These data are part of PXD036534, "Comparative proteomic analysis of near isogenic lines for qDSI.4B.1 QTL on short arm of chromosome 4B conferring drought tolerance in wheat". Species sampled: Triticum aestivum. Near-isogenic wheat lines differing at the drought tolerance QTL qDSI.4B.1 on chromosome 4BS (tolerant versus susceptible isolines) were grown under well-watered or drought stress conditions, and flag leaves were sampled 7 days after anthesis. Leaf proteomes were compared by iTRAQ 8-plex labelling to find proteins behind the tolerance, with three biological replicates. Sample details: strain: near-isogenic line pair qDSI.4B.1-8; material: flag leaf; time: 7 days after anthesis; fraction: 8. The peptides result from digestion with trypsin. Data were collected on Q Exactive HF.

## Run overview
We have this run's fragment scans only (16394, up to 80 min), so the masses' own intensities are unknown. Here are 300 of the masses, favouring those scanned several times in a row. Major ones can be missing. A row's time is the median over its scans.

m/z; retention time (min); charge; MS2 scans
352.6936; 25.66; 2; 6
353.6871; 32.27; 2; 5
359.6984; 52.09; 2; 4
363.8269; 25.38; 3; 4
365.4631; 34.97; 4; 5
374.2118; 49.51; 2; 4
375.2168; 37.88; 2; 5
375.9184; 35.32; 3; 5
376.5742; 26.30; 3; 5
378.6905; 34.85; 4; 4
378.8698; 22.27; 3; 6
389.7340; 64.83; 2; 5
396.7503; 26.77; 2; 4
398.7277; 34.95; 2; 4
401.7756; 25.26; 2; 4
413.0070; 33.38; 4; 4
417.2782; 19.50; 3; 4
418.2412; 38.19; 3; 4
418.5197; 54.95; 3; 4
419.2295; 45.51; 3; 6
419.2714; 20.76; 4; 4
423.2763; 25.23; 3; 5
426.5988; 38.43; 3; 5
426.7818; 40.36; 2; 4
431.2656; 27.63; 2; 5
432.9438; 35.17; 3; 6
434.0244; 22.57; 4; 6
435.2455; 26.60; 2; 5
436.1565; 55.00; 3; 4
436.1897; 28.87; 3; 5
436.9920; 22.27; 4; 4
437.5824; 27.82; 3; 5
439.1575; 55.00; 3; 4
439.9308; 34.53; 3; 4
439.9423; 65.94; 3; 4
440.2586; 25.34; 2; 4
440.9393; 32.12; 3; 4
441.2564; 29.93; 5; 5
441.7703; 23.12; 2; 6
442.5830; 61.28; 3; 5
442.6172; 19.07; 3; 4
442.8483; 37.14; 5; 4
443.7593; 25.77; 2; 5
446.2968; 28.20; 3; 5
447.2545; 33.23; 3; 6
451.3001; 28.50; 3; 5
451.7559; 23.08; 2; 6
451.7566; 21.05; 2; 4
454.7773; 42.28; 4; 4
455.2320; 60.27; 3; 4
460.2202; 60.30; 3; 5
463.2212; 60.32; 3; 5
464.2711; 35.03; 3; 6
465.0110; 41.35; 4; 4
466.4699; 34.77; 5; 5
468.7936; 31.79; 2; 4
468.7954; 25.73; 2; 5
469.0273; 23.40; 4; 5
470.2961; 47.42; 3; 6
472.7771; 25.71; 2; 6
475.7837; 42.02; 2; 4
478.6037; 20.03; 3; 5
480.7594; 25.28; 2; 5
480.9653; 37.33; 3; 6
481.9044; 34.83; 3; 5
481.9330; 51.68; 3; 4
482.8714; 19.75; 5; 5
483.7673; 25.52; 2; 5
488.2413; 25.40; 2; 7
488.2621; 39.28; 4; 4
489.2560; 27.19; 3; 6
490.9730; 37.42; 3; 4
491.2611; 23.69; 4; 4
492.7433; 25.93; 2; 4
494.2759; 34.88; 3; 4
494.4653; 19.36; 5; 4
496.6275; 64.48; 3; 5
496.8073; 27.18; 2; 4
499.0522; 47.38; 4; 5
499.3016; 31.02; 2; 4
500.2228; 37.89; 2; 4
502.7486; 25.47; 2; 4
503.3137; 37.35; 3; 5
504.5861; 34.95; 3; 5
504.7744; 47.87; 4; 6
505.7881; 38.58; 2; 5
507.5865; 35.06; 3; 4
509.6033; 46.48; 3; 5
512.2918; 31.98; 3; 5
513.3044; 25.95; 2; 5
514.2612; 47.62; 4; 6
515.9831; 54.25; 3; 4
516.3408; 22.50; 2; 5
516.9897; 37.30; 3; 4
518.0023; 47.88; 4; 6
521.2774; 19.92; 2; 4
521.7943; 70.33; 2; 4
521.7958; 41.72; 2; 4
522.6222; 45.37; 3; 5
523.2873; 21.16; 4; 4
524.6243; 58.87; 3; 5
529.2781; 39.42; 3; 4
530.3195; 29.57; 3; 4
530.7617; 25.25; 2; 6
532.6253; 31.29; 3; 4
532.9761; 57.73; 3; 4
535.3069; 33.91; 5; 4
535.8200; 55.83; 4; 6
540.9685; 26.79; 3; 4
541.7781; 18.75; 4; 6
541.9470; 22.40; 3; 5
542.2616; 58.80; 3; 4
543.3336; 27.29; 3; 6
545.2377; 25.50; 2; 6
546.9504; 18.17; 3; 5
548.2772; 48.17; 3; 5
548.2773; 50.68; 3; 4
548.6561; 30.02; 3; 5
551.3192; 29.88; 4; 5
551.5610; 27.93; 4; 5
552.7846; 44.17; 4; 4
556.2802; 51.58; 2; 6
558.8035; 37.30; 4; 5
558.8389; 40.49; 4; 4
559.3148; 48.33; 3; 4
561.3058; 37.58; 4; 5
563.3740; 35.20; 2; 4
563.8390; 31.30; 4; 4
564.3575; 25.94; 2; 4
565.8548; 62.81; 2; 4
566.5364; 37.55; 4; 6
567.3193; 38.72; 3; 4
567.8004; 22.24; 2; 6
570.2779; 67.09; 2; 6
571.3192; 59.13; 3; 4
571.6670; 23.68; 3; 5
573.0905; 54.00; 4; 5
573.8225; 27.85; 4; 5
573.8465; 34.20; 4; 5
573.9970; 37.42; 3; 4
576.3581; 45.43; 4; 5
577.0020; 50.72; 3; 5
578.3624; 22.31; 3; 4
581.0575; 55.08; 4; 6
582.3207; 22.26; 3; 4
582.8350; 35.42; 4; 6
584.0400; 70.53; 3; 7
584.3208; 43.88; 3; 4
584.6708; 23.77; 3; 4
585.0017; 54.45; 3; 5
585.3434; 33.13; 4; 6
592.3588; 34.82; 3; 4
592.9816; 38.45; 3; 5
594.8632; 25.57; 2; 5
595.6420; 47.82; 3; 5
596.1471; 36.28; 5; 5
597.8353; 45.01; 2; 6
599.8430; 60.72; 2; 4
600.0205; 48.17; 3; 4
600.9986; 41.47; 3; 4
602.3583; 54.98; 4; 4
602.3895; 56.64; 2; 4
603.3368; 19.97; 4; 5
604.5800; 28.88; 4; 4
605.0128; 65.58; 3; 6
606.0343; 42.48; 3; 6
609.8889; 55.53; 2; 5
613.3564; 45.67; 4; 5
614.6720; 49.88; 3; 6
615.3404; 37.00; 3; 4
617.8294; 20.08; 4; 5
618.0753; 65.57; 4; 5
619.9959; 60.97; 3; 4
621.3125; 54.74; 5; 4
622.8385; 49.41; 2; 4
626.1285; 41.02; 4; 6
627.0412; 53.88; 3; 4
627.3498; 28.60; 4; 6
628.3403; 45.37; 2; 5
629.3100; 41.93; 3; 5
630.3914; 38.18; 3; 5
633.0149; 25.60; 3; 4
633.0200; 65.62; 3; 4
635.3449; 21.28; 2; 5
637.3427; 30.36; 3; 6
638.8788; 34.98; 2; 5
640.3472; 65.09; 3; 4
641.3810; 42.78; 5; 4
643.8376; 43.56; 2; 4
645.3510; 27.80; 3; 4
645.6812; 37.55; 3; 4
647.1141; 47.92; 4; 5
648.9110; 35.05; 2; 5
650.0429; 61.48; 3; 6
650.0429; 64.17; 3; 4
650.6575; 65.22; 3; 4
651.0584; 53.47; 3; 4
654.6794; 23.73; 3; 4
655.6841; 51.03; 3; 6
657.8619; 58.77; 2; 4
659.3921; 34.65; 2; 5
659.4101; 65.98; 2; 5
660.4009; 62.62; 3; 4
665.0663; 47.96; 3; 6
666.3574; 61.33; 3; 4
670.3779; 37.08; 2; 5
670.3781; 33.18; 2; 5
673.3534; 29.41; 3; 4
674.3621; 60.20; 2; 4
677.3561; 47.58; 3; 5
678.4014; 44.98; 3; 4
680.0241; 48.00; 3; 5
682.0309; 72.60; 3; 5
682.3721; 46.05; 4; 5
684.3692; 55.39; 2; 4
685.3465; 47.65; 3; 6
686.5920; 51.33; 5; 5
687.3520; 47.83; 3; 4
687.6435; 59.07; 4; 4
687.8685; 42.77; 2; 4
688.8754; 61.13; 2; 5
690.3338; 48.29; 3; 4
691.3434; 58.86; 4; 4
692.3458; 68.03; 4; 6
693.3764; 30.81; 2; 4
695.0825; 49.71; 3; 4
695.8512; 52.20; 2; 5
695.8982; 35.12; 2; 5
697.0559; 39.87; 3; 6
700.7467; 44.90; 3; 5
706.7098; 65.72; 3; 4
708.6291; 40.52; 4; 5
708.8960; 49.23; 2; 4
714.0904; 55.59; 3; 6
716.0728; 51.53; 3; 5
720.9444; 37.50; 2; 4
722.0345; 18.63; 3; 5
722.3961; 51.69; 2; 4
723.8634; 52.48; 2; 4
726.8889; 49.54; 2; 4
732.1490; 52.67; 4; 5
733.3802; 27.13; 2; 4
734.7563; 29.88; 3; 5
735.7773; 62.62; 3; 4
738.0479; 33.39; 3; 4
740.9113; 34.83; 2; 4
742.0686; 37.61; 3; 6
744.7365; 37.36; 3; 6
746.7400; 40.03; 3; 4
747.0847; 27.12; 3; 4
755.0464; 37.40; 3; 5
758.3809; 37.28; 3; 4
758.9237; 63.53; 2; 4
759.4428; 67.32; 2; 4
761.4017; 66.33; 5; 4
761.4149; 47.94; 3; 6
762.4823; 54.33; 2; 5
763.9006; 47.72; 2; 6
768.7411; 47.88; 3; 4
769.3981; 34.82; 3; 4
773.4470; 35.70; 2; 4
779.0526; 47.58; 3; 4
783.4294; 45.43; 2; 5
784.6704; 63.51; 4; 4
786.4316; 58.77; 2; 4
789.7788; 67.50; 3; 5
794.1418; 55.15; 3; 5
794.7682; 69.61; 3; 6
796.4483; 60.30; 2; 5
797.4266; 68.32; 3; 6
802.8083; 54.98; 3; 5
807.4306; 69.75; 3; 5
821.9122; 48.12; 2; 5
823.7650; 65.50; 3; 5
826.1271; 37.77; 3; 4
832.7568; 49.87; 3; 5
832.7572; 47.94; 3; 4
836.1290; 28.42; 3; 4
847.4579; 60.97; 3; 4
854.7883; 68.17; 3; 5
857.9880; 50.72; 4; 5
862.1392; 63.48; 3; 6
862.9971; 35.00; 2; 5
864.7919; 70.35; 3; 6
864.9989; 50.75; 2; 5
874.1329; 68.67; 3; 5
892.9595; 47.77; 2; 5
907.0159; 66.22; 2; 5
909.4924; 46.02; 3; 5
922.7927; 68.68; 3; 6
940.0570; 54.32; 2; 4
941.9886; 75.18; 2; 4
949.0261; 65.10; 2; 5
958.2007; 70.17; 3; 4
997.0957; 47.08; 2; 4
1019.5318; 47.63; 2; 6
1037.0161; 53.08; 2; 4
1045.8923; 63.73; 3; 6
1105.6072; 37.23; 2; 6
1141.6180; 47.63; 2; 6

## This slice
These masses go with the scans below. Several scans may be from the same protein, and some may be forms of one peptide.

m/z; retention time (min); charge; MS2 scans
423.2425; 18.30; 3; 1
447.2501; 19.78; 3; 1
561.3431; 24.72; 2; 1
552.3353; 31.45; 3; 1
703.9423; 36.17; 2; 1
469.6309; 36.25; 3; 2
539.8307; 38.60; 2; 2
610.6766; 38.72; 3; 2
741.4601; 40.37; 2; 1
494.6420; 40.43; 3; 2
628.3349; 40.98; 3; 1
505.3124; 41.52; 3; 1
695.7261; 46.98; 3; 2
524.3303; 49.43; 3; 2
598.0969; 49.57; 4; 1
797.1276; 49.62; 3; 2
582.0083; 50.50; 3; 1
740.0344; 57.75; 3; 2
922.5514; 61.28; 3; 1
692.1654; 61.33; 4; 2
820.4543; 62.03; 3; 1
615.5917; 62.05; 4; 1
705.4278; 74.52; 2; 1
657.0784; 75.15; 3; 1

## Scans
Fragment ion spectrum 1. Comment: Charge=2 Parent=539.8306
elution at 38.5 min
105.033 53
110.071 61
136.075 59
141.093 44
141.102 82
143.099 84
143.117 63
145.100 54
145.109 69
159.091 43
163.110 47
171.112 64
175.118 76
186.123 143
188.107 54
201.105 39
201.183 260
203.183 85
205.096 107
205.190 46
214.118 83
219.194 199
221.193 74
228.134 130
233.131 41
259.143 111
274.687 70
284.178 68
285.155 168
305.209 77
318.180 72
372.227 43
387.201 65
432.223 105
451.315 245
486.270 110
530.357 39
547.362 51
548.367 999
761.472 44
Ions assigned:
451.32 → y1
548.37 → y2
761.47 → y4
205.10 → b2
318.18 → b3
432.22 → b4
530.36 → y2-H2O
285.16 → internal GIN
305.21 → whole tag
Proposed sequence: FGINVPK(itraq8)
Chance of being right: 98%
Source protein: Succinate--CoA ligase [ADP-forming] subunit beta, mitochondrial (CFC21_083678, A0A9R1I989)

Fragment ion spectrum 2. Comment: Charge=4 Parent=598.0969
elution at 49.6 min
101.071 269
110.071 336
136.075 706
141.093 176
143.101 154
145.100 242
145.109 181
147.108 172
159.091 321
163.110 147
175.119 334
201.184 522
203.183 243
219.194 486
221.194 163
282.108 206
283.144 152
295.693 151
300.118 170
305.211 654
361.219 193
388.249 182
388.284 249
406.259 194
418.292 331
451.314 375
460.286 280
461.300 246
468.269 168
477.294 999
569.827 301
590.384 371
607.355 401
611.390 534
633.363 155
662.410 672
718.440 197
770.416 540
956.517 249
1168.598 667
Ions assigned:
175.12 → y1
361.22 → y3
460.29 → y4
607.36 → y5
770.42 → y6
956.52 → y8
1168.60 → y10
406.26 → b1
477.29 → b2
590.38 → b3
718.44 → b4
611.39 → b6^2+
282.11 → internal PDS-H2O
300.12 → internal PDS
101.07 → immonium Q
136.08 → immonium Y
305.21 → whole tag
Proposed sequence: (itraq8)-TAIQAK(itraq8)PDSVYFVVSR
Chance of being right: 99%
Source protein: Rubredoxin-like domain-containing protein (CFC21_038023, A0A9R1FBA4)

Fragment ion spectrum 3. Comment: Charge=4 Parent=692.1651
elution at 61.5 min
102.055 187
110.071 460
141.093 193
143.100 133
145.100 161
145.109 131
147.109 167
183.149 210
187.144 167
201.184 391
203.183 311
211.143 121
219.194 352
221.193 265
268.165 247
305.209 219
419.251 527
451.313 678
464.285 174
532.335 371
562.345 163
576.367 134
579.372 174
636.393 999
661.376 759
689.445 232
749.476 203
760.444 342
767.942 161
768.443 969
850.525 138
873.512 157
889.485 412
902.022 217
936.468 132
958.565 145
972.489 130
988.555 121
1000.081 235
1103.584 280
Ions assigned:
451.31 → y1
579.37 → y2
636.39 → y3
749.48 → y4
850.53 → y5
419.25 → b1
532.34 → b2
661.38 → b3
760.44 → b4
889.49 → b5
988.56 → b6
1103.58 → b7
768.44 → b8^2+
873.51 → b10^2+
902.02 → b11^2+
958.57 → b12^2+
562.35 → y2-NH3
1000.08 → b13-H2O^2+
183.15 → internal PL-CO
211.14 → internal PL
268.17 → internal PLG
102.06 → immonium E
305.21 → whole tag
Proposed sequence: (itraq8)-NIEVEVDK(itraq8)PLGLTLGQK(itraq8)
Chance of being right: 99%
Source protein: Rubredoxin-like domain-containing protein (CFC21_038023, A0A9R1FBA4)

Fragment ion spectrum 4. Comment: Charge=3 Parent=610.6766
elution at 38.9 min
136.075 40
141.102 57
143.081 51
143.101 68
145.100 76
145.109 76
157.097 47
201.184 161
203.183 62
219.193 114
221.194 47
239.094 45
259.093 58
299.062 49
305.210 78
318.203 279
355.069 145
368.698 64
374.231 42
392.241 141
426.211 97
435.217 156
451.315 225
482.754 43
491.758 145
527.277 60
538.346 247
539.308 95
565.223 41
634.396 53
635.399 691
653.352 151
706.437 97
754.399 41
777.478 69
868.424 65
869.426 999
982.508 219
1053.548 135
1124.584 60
Ions assigned:
451.32 → y1
538.35 → y2
635.40 → y3
318.20 → y3^2+
706.44 → y4
777.48 → y5
392.24 → b1
539.31 → b2
653.35 → b3
754.40 → b4
869.43 → b5
982.51 → b6
1053.55 → b7
1124.58 → b8
143.08 → internal AA
305.21 → whole tag
Proposed sequence: (itraq8)-SFNTDLAAAPSK(itraq8)
Chance of being right: 99%
Source protein: Chloroplast inner envelope protein (LOC123122440, A0A3B5YVW2)

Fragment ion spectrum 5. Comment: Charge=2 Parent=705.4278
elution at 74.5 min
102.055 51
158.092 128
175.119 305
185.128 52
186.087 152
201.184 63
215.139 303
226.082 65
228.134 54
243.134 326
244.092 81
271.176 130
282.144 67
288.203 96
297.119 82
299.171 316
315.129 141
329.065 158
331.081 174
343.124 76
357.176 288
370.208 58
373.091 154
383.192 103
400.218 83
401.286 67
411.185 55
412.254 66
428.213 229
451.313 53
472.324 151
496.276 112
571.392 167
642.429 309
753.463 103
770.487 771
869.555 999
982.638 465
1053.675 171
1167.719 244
Ions assigned:
175.12 → y1
288.20 → y2
401.29 → y3
472.32 → y4
571.39 → y5
642.43 → y6
770.49 → y7
869.56 → y8
982.64 → y9
1053.68 → y10
1167.72 → y11
243.13 → b2
357.18 → b3
428.21 → b4
158.09 → y1-NH3
271.18 → y2-NH3
753.46 → y7-NH3
411.19 → b4-NH3
215.14 → a2
400.22 → a4
185.13 → internal AL
186.09 → internal NA
226.08 → internal EN-H2O
228.13 → internal VQ
244.09 → internal EN
297.12 → internal ENA-H2O
299.17 → internal NAL
315.13 → internal ENA
370.21 → internal QAVA
412.25 → internal ALVQ
102.06 → immonium E
Proposed sequence: LENALVQAVALLR
Chance of being right: 99%
Source protein: Chloroplast inner envelope protein (LOC123122440, A0A3B5YVW2)

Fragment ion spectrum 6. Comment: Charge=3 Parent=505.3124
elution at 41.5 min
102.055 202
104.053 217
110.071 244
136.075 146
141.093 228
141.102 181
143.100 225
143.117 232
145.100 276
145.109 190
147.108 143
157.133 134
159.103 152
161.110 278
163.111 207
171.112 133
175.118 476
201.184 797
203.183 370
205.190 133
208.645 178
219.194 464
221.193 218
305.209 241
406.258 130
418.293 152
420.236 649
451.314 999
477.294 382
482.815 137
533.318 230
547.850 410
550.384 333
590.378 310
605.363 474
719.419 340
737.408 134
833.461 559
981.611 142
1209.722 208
Ions assigned:
175.12 → y1
981.61 → y6
547.85 → y7^2+
420.24 → b1
533.32 → b2
737.41 → b4
590.38 → y2-NH3
833.46 → b5-NH3
305.21 → whole tag
Proposed sequence: (itraq8)-N(deam)IFGLGK(itraq8)R
Chance of being right: 95%
Source protein: Chloroplast inner envelope protein (LOC123122440, A0A3B5YVW2)

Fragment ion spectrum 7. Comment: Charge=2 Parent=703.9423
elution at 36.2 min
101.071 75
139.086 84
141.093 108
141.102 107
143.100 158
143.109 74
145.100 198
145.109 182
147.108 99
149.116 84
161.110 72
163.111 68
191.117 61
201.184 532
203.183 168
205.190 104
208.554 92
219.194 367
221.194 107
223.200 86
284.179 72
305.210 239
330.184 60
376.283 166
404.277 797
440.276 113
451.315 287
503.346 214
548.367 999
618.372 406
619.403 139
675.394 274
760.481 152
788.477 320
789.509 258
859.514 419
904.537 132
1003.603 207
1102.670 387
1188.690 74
Ions assigned:
451.32 → y1
548.37 → y2
619.40 → y3
789.51 → y5
904.54 → y6
1003.60 → y7
404.28 → b1
503.35 → b2
618.37 → b3
675.39 → b4
788.48 → b5
859.51 → b6
376.28 → a1
760.48 → a5
305.21 → whole tag
Proposed sequence: (itraq8)-VVDGLAPK(itraq8)
Chance of being right: 99%
Source protein: Succinate--CoA ligase [ADP-forming] subunit beta, mitochondrial (CFC21_083678, A0A9R1I989)

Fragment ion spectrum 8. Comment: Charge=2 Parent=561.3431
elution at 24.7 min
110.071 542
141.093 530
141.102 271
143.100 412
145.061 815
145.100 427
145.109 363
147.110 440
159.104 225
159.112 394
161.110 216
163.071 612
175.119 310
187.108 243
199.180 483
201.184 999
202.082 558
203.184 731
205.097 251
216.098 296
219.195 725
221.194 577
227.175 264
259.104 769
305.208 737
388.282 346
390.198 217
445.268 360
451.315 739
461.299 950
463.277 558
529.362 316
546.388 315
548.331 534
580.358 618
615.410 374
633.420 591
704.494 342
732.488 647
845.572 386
Ions assigned:
163.07 → y2
390.20 → y5
546.39 → b2
633.42 → b3
732.49 → b4
845.57 → b5
145.06 → y2-H2O
202.08 → y3-H2O
259.10 → y4-H2O
529.36 → b2-NH3
615.41 → b3-H2O
704.49 → a4
Proposed sequence: LK(itraq8)SVLGGSG
Chance of being right: 99%
Source protein: a variant or close relative of Germin-like protein (LOC123187274, A0A3B6AS75)

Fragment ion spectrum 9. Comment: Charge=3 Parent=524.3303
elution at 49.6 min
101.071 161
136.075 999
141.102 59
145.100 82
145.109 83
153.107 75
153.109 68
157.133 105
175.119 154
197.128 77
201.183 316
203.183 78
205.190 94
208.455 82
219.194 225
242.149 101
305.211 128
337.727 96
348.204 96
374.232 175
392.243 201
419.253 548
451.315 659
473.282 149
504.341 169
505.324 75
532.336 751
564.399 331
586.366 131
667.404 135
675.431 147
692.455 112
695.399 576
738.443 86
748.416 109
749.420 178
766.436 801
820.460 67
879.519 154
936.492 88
Ions assigned:
451.32 → y1
564.40 → y2
692.46 → y3
419.25 → b1
532.34 → b2
695.40 → b3
766.44 → b4
879.52 → b5
675.43 → y3-NH3
504.34 → a2
667.40 → a3
738.44 → a4
242.15 → internal IQ
101.07 → immonium Q
136.08 → immonium Y
305.21 → whole tag
Proposed sequence: (itraq8)-NLYAIQLK(itraq8)
Chance of being right: 99%
Source protein: Chloroplast inner envelope protein (LOC123122440, A0A3B5YVW2)

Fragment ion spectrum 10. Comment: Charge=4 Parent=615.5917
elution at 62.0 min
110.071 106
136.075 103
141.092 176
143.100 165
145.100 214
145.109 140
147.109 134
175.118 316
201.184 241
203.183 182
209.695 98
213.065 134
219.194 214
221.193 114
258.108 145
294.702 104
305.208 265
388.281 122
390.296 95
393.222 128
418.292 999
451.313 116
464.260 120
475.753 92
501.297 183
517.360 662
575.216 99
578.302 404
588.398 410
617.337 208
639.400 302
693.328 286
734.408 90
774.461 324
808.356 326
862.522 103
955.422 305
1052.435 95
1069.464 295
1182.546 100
Ions assigned:
175.12 → y1
393.22 → y3
464.26 → y4
578.30 → y5
693.33 → y6
808.36 → y7
955.42 → y8
1069.46 → y9
1182.55 → y10
418.29 → b1
517.36 → b2
588.40 → b3
774.46 → b5
639.40 → b7^2+
1052.44 → y9-NH3
390.30 → a1
258.11 → internal AAD
Proposed sequence: (itraq8)-LVAADAK(itraq8)LNFDDNAAFR
Chance of being right: 99%
Source protein: Succinate--CoA ligase [ADP-forming] subunit beta, mitochondrial (CFC21_083678, A0A9R1I989)

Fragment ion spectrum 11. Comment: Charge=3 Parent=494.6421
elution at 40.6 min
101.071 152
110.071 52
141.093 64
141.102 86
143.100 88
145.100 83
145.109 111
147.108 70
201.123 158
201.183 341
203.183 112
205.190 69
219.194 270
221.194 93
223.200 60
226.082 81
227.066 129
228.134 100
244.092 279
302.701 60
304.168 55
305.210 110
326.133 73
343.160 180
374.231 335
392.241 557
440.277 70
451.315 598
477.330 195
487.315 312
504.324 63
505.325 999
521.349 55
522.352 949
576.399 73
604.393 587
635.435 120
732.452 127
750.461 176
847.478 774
Ions assigned:
451.32 → y1
522.35 → y2
635.44 → y3
750.46 → y4
392.24 → b1
505.33 → b2
604.39 → b3
732.45 → b4
847.48 → b5
487.32 → b2-H2O
477.33 → a2
576.40 → a3
228.13 → internal VQ
244.09 → internal QD
343.16 → internal VQD
101.07 → immonium Q
305.21 → whole tag
Proposed sequence: (itraq8)-SIVQDIAK(itraq8)
Chance of being right: 99%
Source protein: Chloroplast inner envelope protein (LOC123122440, A0A3B5YVW2)

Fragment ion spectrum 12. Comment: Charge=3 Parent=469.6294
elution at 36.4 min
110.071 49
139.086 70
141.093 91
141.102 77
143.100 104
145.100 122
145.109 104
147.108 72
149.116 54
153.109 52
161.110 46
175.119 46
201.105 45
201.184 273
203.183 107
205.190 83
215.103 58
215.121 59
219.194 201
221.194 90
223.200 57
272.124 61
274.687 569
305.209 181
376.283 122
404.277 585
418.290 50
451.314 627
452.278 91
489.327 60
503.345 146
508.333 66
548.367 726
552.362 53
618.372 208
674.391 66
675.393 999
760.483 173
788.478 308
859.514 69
The same neutral mass as scan 7, at another charge and at about the same time. The peaks in common include that scan's b1, b2, b3, b4, b5, b6, y1 and y2.
Ions assigned:
451.31 → y1
548.37 → y2
274.69 → y2^2+
404.28 → b1
503.35 → b2
618.37 → b3
675.39 → b4
788.48 → b5
859.51 → b6
376.28 → a1
760.48 → a5
215.10 → internal VD
272.12 → internal VDG
305.21 → whole tag
Proposed sequence: (itraq8)-VVDGLAPK(itraq8)
Chance of being right: 99%
Source protein: Succinate--CoA ligase [ADP-forming] subunit beta, mitochondrial (CFC21_083678, A0A9R1I989)

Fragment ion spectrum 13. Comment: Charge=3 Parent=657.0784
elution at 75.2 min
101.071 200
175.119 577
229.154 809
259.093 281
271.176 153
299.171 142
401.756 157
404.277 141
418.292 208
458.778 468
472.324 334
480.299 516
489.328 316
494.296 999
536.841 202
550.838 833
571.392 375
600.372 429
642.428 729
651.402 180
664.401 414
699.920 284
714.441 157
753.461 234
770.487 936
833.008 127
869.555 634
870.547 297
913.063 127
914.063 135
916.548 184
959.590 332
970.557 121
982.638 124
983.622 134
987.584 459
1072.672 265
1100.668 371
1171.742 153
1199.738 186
Against scan 5, the neutral mass is about 559.37 Da heavier. The peaks in common include scan 5's y1, y4, y5, y6, y7, y8 and y9. Shifted by that mass: scan 5's b3 to 916.55 (b5 here), b4 to 987.58 (b6 here).
Ions assigned:
175.12 → y1
472.32 → y4
571.39 → y5
642.43 → y6
770.49 → y7
869.56 → y8
982.64 → y9
404.28 → b1
401.76 → b4^2+
916.55 → b5
458.78 → b5^2+
987.58 → b6
494.30 → b6^2+
1100.67 → b7
550.84 → b7^2+
1199.74 → b8
600.37 → b8^2+
664.40 → b9^2+
699.92 → b10^2+
271.18 → y2-NH3
753.46 → y7-NH3
970.56 → b6-NH3
833.01 → b13-NH3^2+
959.59 → a6
1072.67 → a7
1171.74 → a8
651.40 → parent-NH3^3+
299.17 → internal NAL
101.07 → immonium Q
Proposed sequence: (itraq8)-VRLENALVQAVALLR
Chance of being right: 99%
Source protein: Chloroplast inner envelope protein (LOC123122440, A0A3B5YVW2)

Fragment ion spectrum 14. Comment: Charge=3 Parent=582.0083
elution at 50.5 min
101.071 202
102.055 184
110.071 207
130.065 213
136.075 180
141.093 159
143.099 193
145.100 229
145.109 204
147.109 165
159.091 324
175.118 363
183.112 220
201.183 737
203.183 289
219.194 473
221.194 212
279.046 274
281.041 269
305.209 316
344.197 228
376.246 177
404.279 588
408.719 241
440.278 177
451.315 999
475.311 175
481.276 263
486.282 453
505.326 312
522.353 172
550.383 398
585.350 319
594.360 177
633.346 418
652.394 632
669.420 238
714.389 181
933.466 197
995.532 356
Ions assigned:
451.32 → y1
550.38 → y2
404.28 → b1
505.33 → b2
652.39 → b3
995.53 → b6
101.07 → immonium Q
305.21 → whole tag
Proposed sequence: (itraq8)-VTFLDDAQVK(itraq8)
Chance of being right: 99%
Source protein: Germin-like protein (LOC123187274, A0A3B6AS75)

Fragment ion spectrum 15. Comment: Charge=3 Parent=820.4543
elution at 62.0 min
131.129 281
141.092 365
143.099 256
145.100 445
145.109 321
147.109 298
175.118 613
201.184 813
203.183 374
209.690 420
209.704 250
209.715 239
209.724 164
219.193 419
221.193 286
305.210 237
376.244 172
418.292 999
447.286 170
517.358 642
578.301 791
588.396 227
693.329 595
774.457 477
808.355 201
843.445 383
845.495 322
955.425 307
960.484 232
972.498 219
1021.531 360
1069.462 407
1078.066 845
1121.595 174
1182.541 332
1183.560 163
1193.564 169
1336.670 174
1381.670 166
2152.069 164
Same neutral mass as scan 10, in a different charge state and at about the same time. Recurring here: that scan's b5, y1, y5, y6, y7, y8, y9 and y10.
Ions assigned:
175.12 → y1
578.30 → y5
693.33 → y6
808.36 → y7
955.43 → y8
1069.46 → y9
1182.54 → y10
843.45 → y12^2+
1021.53 → y16^2+
418.29 → b1
517.36 → b2
588.40 → b3
774.46 → b5
845.50 → b6
305.21 → whole tag
Proposed sequence: (itraq8)-LVAADAK(itraq8)LNFDDNAAFR
Chance of being right: 99%
Source protein: Succinate--CoA ligase [ADP-forming] subunit beta, mitochondrial (CFC21_083678, A0A9R1I989)

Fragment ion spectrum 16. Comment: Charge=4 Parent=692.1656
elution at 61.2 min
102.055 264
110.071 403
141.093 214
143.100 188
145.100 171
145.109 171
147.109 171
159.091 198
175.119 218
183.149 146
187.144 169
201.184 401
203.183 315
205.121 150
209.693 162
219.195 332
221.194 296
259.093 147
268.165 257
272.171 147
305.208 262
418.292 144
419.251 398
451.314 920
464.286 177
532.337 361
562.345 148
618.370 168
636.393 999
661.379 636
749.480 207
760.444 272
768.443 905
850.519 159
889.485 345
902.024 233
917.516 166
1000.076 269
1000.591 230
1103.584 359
Same precursor as scan 3 and at about the same time. The peaks in common include that scan's b5, b7, b8^2+, b11^2+, y1, y3, y4 and y5.
Ions assigned:
451.31 → y1
636.39 → y3
749.48 → y4
850.52 → y5
419.25 → b1
532.34 → b2
661.38 → b3
760.44 → b4
889.49 → b5
1103.58 → b7
768.44 → b8^2+
902.02 → b11^2+
562.35 → y2-NH3
1000.08 → b13-H2O^2+
268.17 → internal PLG
102.06 → immonium E
305.21 → whole tag
Proposed sequence: (itraq8)-NIEVEVDK(itraq8)PLGLTLGQK(itraq8)
Chance of being right: 99%
Source protein: Rubredoxin-like domain-containing protein (CFC21_038023, A0A9R1FBA4)

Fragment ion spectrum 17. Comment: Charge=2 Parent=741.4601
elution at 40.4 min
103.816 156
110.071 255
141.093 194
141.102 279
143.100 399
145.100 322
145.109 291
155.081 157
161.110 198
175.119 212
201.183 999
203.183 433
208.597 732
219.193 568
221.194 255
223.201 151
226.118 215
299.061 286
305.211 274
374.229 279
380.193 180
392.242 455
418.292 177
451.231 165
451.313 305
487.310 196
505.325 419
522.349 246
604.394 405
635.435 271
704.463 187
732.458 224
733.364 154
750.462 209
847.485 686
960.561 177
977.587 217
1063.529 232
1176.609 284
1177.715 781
The same neutral mass as scan 11, at another charge and at about the same time. Recurring here: that scan's b2, b3, b4, b5, y1, y2, y3 and y4.
Ions assigned:
451.31 → y1
522.35 → y2
635.44 → y3
750.46 → y4
977.59 → y6
392.24 → b1
505.33 → b2
604.39 → b3
732.46 → b4
847.49 → b5
960.56 → b6
487.31 → b2-H2O
305.21 → whole tag
Proposed sequence: (itraq8)-SIVQDIAK(itraq8)
Chance of being right: 99%
Source protein: Chloroplast inner envelope protein (LOC123122440, A0A3B5YVW2)

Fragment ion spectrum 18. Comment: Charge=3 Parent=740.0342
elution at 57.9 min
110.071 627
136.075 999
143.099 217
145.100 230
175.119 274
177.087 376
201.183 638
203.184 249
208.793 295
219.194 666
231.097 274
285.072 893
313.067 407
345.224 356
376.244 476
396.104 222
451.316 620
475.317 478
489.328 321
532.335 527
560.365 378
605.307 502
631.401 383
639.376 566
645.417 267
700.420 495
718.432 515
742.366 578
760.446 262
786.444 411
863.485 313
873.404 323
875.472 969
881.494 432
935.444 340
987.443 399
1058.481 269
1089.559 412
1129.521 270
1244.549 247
Ions assigned:
175.12 → y1
345.22 → y3
605.31 → y5
742.37 → y6
873.40 → y7
987.44 → y8
1058.48 → y9
1129.52 → y10
1244.55 → y11
475.32 → b2
532.34 → b3
645.42 → b4
760.45 → b5
875.47 → b6
1089.56 → b8
110.07 → immonium H
Proposed sequence: (itraq8)-GLGLDDVDAANMHMEIGR
Chance of being right: 99%
Source protein: Chloroplast inner envelope protein (LOC123122440, A0A3B5YVW2)

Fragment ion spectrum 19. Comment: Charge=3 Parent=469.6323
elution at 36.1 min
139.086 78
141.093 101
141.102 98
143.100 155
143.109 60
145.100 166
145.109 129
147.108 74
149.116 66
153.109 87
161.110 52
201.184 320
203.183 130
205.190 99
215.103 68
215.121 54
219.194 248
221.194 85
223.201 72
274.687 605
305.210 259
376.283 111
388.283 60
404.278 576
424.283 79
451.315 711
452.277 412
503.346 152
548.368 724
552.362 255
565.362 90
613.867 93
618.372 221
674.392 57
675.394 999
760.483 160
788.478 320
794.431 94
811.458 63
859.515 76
The same neutral mass as scan 7, in a different charge state and at about the same time. Shared peaks include scan 7's b1, b2, b3, b4, b5, b6, y1 and y2.
Ions assigned:
451.32 → y1
548.37 → y2
274.69 → y2^2+
404.28 → b1
503.35 → b2
618.37 → b3
675.39 → b4
788.48 → b5
859.52 → b6
376.28 → a1
760.48 → a5
215.10 → internal VD
305.21 → whole tag
Proposed sequence: (itraq8)-VVDGLAPK(itraq8)
Chance of being right: 99%
Source protein: Succinate--CoA ligase [ADP-forming] subunit beta, mitochondrial (CFC21_083678, A0A9R1I989)

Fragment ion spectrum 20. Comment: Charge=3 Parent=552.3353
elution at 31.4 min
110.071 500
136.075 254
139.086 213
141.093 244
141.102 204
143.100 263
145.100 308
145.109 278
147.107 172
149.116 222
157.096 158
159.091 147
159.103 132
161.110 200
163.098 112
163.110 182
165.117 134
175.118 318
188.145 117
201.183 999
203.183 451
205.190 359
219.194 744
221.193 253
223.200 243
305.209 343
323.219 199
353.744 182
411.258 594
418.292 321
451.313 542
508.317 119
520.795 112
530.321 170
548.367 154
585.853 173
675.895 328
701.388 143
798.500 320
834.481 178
Ions assigned:
451.31 → y1
353.74 → y3^2+
411.26 → y4^2+
418.29 → b1
834.48 → b5
305.21 → whole tag
Proposed sequence: (itraq8)-ILTSDDRVK(itraq8)
Chance of being right: 98%
Source protein: Succinate--CoA ligase [ADP-forming] subunit beta, mitochondrial (CFC21_083678, A0A9R1I989)

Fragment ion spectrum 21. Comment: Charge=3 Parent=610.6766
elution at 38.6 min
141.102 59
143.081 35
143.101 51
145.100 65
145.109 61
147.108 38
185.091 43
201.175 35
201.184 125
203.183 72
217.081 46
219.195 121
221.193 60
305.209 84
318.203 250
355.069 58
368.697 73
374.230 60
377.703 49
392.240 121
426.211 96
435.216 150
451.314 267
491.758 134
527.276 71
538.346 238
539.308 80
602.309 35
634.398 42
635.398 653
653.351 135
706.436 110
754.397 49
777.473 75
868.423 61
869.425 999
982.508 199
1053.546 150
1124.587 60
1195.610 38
Same precursor as scan 4 and at about the same time. Recurring here: scan 4's b7, b8, y1, y2, y3, y3^2+, y4 and y5.
Ions assigned:
451.31 → y1
538.35 → y2
635.40 → y3
318.20 → y3^2+
706.44 → y4
777.47 → y5
392.24 → b1
539.31 → b2
653.35 → b3
754.40 → b4
869.43 → b5
982.51 → b6
1053.55 → b7
1124.59 → b8
1195.61 → b9
143.08 → internal AA
185.09 → internal PS
217.08 → internal TD
305.21 → whole tag
Proposed sequence: (itraq8)-SFNTDLAAAPSK(itraq8)
Chance of being right: 99%
Source protein: Chloroplast inner envelope protein (LOC123122440, A0A3B5YVW2)

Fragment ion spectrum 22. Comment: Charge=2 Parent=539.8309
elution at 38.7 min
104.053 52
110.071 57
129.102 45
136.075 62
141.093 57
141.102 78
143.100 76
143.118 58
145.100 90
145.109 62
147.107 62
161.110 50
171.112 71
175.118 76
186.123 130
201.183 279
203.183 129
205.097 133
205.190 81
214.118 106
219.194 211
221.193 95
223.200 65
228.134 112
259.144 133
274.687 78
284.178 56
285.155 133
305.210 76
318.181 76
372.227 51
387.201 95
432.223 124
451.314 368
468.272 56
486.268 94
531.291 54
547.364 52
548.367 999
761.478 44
Same precursor as scan 1 and at about the same time. Shared peaks include scan 1's b2, b3, b4, y1, y2 and y4.
Ions assigned:
451.31 → y1
548.37 → y2
761.48 → y4
205.10 → b2
318.18 → b3
432.22 → b4
531.29 → b5
285.16 → internal GIN
305.21 → whole tag
Proposed sequence: FGINVPK(itraq8)
Chance of being right: 95%
Source protein: Succinate--CoA ligase [ADP-forming] subunit beta, mitochondrial (CFC21_083678, A0A9R1I989)

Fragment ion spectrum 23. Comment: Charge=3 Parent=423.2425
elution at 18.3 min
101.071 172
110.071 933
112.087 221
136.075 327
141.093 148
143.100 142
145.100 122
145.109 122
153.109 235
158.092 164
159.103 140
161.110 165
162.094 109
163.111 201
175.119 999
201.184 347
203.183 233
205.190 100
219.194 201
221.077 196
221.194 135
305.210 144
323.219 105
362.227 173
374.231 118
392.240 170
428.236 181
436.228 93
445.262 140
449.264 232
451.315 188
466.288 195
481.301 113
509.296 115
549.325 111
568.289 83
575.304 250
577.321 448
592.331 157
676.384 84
Ions assigned:
175.12 → y1
445.26 → y4
592.33 → y5
392.24 → b1
449.26 → b2
577.32 → b3
676.38 → b4
158.09 → y1-NH3
428.24 → y4-NH3
575.30 → y5-NH3
549.33 → a3
101.07 → immonium Q
112.09 → immonium R-NH3
305.21 → whole tag
Proposed sequence: (itraq8)-SGQVFGGRR
Chance of being right: 99%
Source protein: a variant or close relative of Chloroplast inner envelope protein (LOC123122440, A0A3B5YVW2)

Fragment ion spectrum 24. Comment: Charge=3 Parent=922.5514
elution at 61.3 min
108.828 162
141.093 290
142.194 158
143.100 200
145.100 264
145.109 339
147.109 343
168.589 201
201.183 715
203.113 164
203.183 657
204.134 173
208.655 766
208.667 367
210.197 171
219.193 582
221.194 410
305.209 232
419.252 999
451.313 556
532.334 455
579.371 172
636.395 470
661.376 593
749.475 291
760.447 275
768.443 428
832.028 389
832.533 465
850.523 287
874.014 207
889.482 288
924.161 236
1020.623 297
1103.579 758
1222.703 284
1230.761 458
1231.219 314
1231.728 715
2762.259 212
Same neutral mass as scan 16, in a different charge state and at about the same time. The peaks in common include scan 16's b4, b5, b7, b8^2+, y1, y3, y4 and y5.
Ions assigned:
451.31 → y1
579.37 → y2
636.40 → y3
749.48 → y4
850.52 → y5
1020.62 → y7
1230.76 → y9
832.03 → y10^2+
419.25 → b1
532.33 → b2
661.38 → b3
760.45 → b4
889.48 → b5
1103.58 → b7
768.44 → b8^2+
305.21 → whole tag
832.53 → y10^2+ 13C
Proposed sequence: (itraq8)-NIEVEVDK(itraq8)PLGLTLGQK(itraq8)
Chance of being right: 99%
Source protein: Rubredoxin-like domain-containing protein (CFC21_038023, A0A9R1FBA4)

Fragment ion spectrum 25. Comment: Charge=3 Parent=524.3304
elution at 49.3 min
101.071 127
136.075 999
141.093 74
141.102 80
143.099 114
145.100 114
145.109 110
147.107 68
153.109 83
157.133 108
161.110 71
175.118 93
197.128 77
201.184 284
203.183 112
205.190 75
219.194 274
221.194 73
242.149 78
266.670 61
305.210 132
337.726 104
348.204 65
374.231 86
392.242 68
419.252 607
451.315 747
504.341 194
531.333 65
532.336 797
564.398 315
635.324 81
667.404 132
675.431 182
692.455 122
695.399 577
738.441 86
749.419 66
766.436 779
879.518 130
Same precursor as scan 9 and at about the same time. Shared peaks include that scan's b1, b2, b3, b4, b5, y1, y2 and y3.
Ions assigned:
451.32 → y1
564.40 → y2
692.46 → y3
419.25 → b1
532.34 → b2
695.40 → b3
766.44 → b4
879.52 → b5
675.43 → y3-NH3
504.34 → a2
667.40 → a3
738.44 → a4
242.15 → internal IQ
101.07 → immonium Q
136.08 → immonium Y
305.21 → whole tag
Proposed sequence: (itraq8)-NLYAIQLK(itraq8)
Chance of being right: 99%
Source protein: Chloroplast inner envelope protein (LOC123122440, A0A3B5YVW2)

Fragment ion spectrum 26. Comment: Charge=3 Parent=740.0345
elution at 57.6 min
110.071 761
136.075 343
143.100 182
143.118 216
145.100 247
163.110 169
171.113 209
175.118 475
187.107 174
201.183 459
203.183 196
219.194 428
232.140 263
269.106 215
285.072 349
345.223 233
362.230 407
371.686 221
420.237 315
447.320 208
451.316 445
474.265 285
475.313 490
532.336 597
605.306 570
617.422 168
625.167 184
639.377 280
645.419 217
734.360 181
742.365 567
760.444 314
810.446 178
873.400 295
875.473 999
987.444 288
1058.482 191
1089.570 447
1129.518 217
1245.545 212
Same precursor as scan 18 and at about the same time. Shared peaks include that scan's y1, y3, y5, y6, y7, y8, y9 and y10.
Ions assigned:
175.12 → y1
232.14 → y2
345.22 → y3
474.27 → y4
605.31 → y5
742.37 → y6
371.69 → y6^2+
873.40 → y7
987.44 → y8
1058.48 → y9
1129.52 → y10
362.23 → b1
475.31 → b2
532.34 → b3
645.42 → b4
760.44 → b5
875.47 → b6
1089.57 → b8
447.32 → a2
617.42 → a4
734.36 → parent-NH3^3+
143.12 → internal LG-CO
171.11 → internal LG
269.11 → internal MH
110.07 → immonium H
Proposed sequence: (itraq8)-GLGLDDVDAANMHMEIGR
Chance of being right: 99%
Source protein: Chloroplast inner envelope protein (LOC123122440, A0A3B5YVW2)

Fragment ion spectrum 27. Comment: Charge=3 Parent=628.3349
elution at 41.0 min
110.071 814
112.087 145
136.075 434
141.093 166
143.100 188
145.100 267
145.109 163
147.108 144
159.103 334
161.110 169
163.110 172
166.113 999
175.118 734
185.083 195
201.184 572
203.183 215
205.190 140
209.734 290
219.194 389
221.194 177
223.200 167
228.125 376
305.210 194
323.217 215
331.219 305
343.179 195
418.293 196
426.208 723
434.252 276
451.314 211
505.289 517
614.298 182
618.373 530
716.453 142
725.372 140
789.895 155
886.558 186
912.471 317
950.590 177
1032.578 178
Ions assigned:
175.12 → y1
331.22 → y2
166.11 → y2^2+
426.21 → y7^2+
725.37 → y13^2+
434.25 → b1
505.29 → b2
618.37 → b3
1032.58 → b7
614.30 → y5-NH3
112.09 → immonium R-NH3
136.08 → immonium Y
305.21 → whole tag
Proposed sequence: (itraq8)-EAILSVDGYNADRR
Chance of being right: 90%
Source protein: Chloroplast inner envelope protein (LOC123122440, A0A3B5YVW2)

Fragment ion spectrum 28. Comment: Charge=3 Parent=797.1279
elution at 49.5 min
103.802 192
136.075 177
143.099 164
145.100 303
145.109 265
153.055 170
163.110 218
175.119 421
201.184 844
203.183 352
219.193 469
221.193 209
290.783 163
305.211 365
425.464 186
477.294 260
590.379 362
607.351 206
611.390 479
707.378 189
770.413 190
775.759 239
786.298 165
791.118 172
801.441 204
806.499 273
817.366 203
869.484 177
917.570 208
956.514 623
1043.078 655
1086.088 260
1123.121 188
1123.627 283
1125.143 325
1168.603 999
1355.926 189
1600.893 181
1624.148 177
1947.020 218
The same neutral mass as scan 2, in a different charge state and at about the same time. Shared peaks include that scan's b2, b3, b6^2+, y1, y5, y6, y8 and y10.
Ions assigned:
175.12 → y1
607.35 → y5
770.41 → y6
869.48 → y7
956.51 → y8
1168.60 → y10
1600.89 → y11
477.29 → b2
590.38 → b3
611.39 → b6^2+
791.12 → parent-H2O^3+
136.08 → immonium Y
305.21 → whole tag
Proposed sequence: (itraq8)-TAIQAK(itraq8)PDSVYFVVSR
Chance of being right: 99%
Source protein: Rubredoxin-like domain-containing protein (CFC21_038023, A0A9R1FBA4)

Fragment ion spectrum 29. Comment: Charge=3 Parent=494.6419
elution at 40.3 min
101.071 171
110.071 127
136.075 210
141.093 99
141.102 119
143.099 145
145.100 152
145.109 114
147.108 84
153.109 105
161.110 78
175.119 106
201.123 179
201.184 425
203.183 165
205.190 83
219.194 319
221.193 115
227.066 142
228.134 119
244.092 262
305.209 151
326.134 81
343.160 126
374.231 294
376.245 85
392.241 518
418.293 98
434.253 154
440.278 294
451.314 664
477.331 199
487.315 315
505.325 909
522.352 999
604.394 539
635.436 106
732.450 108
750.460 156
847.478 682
Same precursor as scan 11 and at about the same time. Recurring here: scan 11's b2, b3, b4, b5, y1, y2, y3 and y4.
Ions assigned:
451.31 → y1
522.35 → y2
635.44 → y3
750.46 → y4
392.24 → b1
505.33 → b2
604.39 → b3
732.45 → b4
847.48 → b5
487.32 → b2-H2O
477.33 → a2
228.13 → internal VQ
244.09 → internal QD
343.16 → internal VQD
101.07 → immonium Q
305.21 → whole tag
Proposed sequence: (itraq8)-SIVQDIAK(itraq8)
Chance of being right: 99%
Source protein: Chloroplast inner envelope protein (LOC123122440, A0A3B5YVW2)

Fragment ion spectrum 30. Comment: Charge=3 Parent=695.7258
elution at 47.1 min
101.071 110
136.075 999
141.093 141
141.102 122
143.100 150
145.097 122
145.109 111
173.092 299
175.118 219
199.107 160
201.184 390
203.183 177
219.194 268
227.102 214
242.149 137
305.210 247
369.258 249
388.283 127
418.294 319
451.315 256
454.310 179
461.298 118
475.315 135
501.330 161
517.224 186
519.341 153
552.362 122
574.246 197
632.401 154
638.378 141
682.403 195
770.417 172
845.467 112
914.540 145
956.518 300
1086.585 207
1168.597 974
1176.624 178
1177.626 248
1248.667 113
Compared with scan 2, this peptide measures about 304.20 Da lighter. The peaks in common include that scan's y1, y6, y8 and y10. Moved by the same mass: scan 2's b2 to 173.09.
Ions assigned:
175.12 → y1
770.42 → y6
956.52 → y8
1168.60 → y10
173.09 → b2
145.10 → a2
632.40 → internal QAK(itraq8)
101.07 → immonium Q
136.08 → immonium Y
305.21 → whole tag
Proposed sequence: TAIQAK(itraq8)PDSVYFVVSR
Chance of being right: 65%
Lower-ranked matches: other [35%]
Source protein: Rubredoxin-like domain-containing protein (CFC21_038023, A0A9R1FBA4), if the peptide is right

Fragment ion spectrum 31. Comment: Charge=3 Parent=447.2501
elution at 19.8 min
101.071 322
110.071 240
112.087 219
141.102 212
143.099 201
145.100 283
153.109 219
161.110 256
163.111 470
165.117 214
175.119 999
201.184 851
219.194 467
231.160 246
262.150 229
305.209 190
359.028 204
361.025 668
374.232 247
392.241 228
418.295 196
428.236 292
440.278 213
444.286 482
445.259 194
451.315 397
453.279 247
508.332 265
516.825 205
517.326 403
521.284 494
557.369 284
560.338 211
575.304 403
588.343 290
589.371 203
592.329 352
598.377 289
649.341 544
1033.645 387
Ions assigned:
175.12 → y1
445.26 → y4
592.33 → y5
392.24 → b1
521.28 → b2
649.34 → b3
428.24 → y4-NH3
575.30 → y5-NH3
101.07 → immonium Q
112.09 → immonium R-NH3
305.21 → whole tag
Proposed sequence: (itraq8)-SEQVFGGRR
Chance of being right: 99%
Source protein: Chloroplast inner envelope protein (LOC123122440, A0A3B5YVW2)

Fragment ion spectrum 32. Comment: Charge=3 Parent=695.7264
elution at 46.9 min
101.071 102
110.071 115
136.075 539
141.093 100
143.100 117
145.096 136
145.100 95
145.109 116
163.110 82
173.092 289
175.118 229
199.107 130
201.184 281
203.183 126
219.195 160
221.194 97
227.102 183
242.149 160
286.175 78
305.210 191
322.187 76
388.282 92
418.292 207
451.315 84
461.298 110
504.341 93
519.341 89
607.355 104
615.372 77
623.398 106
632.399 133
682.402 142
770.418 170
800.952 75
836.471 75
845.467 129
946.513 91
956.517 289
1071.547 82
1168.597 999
Against scan 2, this peptide measures about 304.20 Da lighter. Shared peaks include scan 2's y1, y5, y6, y8 and y10. Moved by the same mass: that scan's b2 to 173.09, b3 to 286.18.
Ions assigned:
175.12 → y1
607.36 → y5
770.42 → y6
956.52 → y8
1071.55 → y9
1168.60 → y10
800.95 → y11^2+
836.47 → y12^2+
173.09 → b2
286.18 → b3
145.10 → a2
242.15 → internal IQ
504.34 → internal AK(itraq8)
632.40 → internal QAK(itraq8)
101.07 → immonium Q
136.08 → immonium Y
305.21 → whole tag
Proposed sequence: TAIQAK(itraq8)PDSVYFVVSR
Chance of being right: 99%
Source protein: Rubredoxin-like domain-containing protein (CFC21_038023, A0A9R1FBA4)

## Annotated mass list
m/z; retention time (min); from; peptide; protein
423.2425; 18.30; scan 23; (itraq8)-SGQVFGGRR; a variant or close relative of Chloroplast inner envelope protein (A0A3B5YVW2)
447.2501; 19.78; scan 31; (itraq8)-SEQVFGGRR; Chloroplast inner envelope protein (A0A3B5YVW2)
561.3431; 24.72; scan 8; LK(itraq8)SVLGGSG; a variant or close relative of Germin-like protein (A0A3B6AS75)
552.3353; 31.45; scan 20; (itraq8)-ILTSDDRVK(itraq8); Succinate--CoA ligase [ADP-forming] subunit beta, mitochondrial (A0A9R1I989)
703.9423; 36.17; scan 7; (itraq8)-VVDGLAPK(itraq8); Succinate--CoA ligase [ADP-forming] subunit beta, mitochondrial (A0A9R1I989)
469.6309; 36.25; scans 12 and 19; (itraq8)-VVDGLAPK(itraq8); Succinate--CoA ligase [ADP-forming] subunit beta, mitochondrial (A0A9R1I989)
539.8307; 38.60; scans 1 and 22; FGINVPK(itraq8); Succinate--CoA ligase [ADP-forming] subunit beta, mitochondrial (A0A9R1I989)
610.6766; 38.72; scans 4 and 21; (itraq8)-SFNTDLAAAPSK(itraq8); Chloroplast inner envelope protein (A0A3B5YVW2)
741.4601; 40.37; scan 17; (itraq8)-SIVQDIAK(itraq8); Chloroplast inner envelope protein (A0A3B5YVW2)
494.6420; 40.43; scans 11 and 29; (itraq8)-SIVQDIAK(itraq8); Chloroplast inner envelope protein (A0A3B5YVW2)
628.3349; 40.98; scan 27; (itraq8)-EAILSVDGYNADRR; Chloroplast inner envelope protein (A0A3B5YVW2)
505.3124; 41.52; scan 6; (itraq8)-N(deam)IFGLGK(itraq8)R; Chloroplast inner envelope protein (A0A3B5YVW2)
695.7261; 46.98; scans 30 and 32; TAIQAK(itraq8)PDSVYFVVSR; Rubredoxin-like domain-containing protein (A0A9R1FBA4)
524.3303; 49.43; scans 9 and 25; (itraq8)-NLYAIQLK(itraq8); Chloroplast inner envelope protein (A0A3B5YVW2)
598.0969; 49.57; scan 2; (itraq8)-TAIQAK(itraq8)PDSVYFVVSR; Rubredoxin-like domain-containing protein (A0A9R1FBA4)
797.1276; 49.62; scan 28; (itraq8)-TAIQAK(itraq8)PDSVYFVVSR; Rubredoxin-like domain-containing protein (A0A9R1FBA4)
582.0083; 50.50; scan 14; (itraq8)-VTFLDDAQVK(itraq8); Germin-like protein (A0A3B6AS75)
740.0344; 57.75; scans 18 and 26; (itraq8)-GLGLDDVDAANMHMEIGR; Chloroplast inner envelope protein (A0A3B5YVW2)
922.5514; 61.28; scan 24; (itraq8)-NIEVEVDK(itraq8)PLGLTLGQK(itraq8); Rubredoxin-like domain-containing protein (A0A9R1FBA4)
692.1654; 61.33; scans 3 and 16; (itraq8)-NIEVEVDK(itraq8)PLGLTLGQK(itraq8); Rubredoxin-like domain-containing protein (A0A9R1FBA4)
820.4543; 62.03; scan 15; (itraq8)-LVAADAK(itraq8)LNFDDNAAFR; Succinate--CoA ligase [ADP-forming] subunit beta, mitochondrial (A0A9R1I989)
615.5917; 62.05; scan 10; (itraq8)-LVAADAK(itraq8)LNFDDNAAFR; Succinate--CoA ligase [ADP-forming] subunit beta, mitochondrial (A0A9R1I989)
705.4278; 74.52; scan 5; LENALVQAVALLR; Chloroplast inner envelope protein (A0A3B5YVW2)
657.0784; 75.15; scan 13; (itraq8)-VRLENALVQAVALLR; Chloroplast inner envelope protein (A0A3B5YVW2)

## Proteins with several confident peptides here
- Scans 1, 7, 10, 12, 15, 19, 20 and 22: 4 peptides of Succinate--CoA ligase [ADP-forming] subunit beta, mitochondrial (CFC21_083678, A0A9R1I989). These scans cover residues 42-48, 198-205, 244-260 and 339-347 of its 422 residues.
- Scans 2, 3, 16, 24, 28 and 32: 2 peptides of Rubredoxin-like domain-containing protein (CFC21_038023, A0A9R1FBA4). These scans cover residues 72-88 and 137-152 of its 259 residues. Scan 30 may belong here too.
- Scans 4, 5, 6, 9, 11, 13, 17, 18, 21, 23, 25, 26, 27, 29 and 31: 10 peptides of Chloroplast inner envelope protein (LOC123122440, A0A3B5YVW2) or of its close relatives.
- Scans 8 and 14: 2 peptides of Germin-like protein (LOC123187274, A0A3B6AS75) or of its close relatives.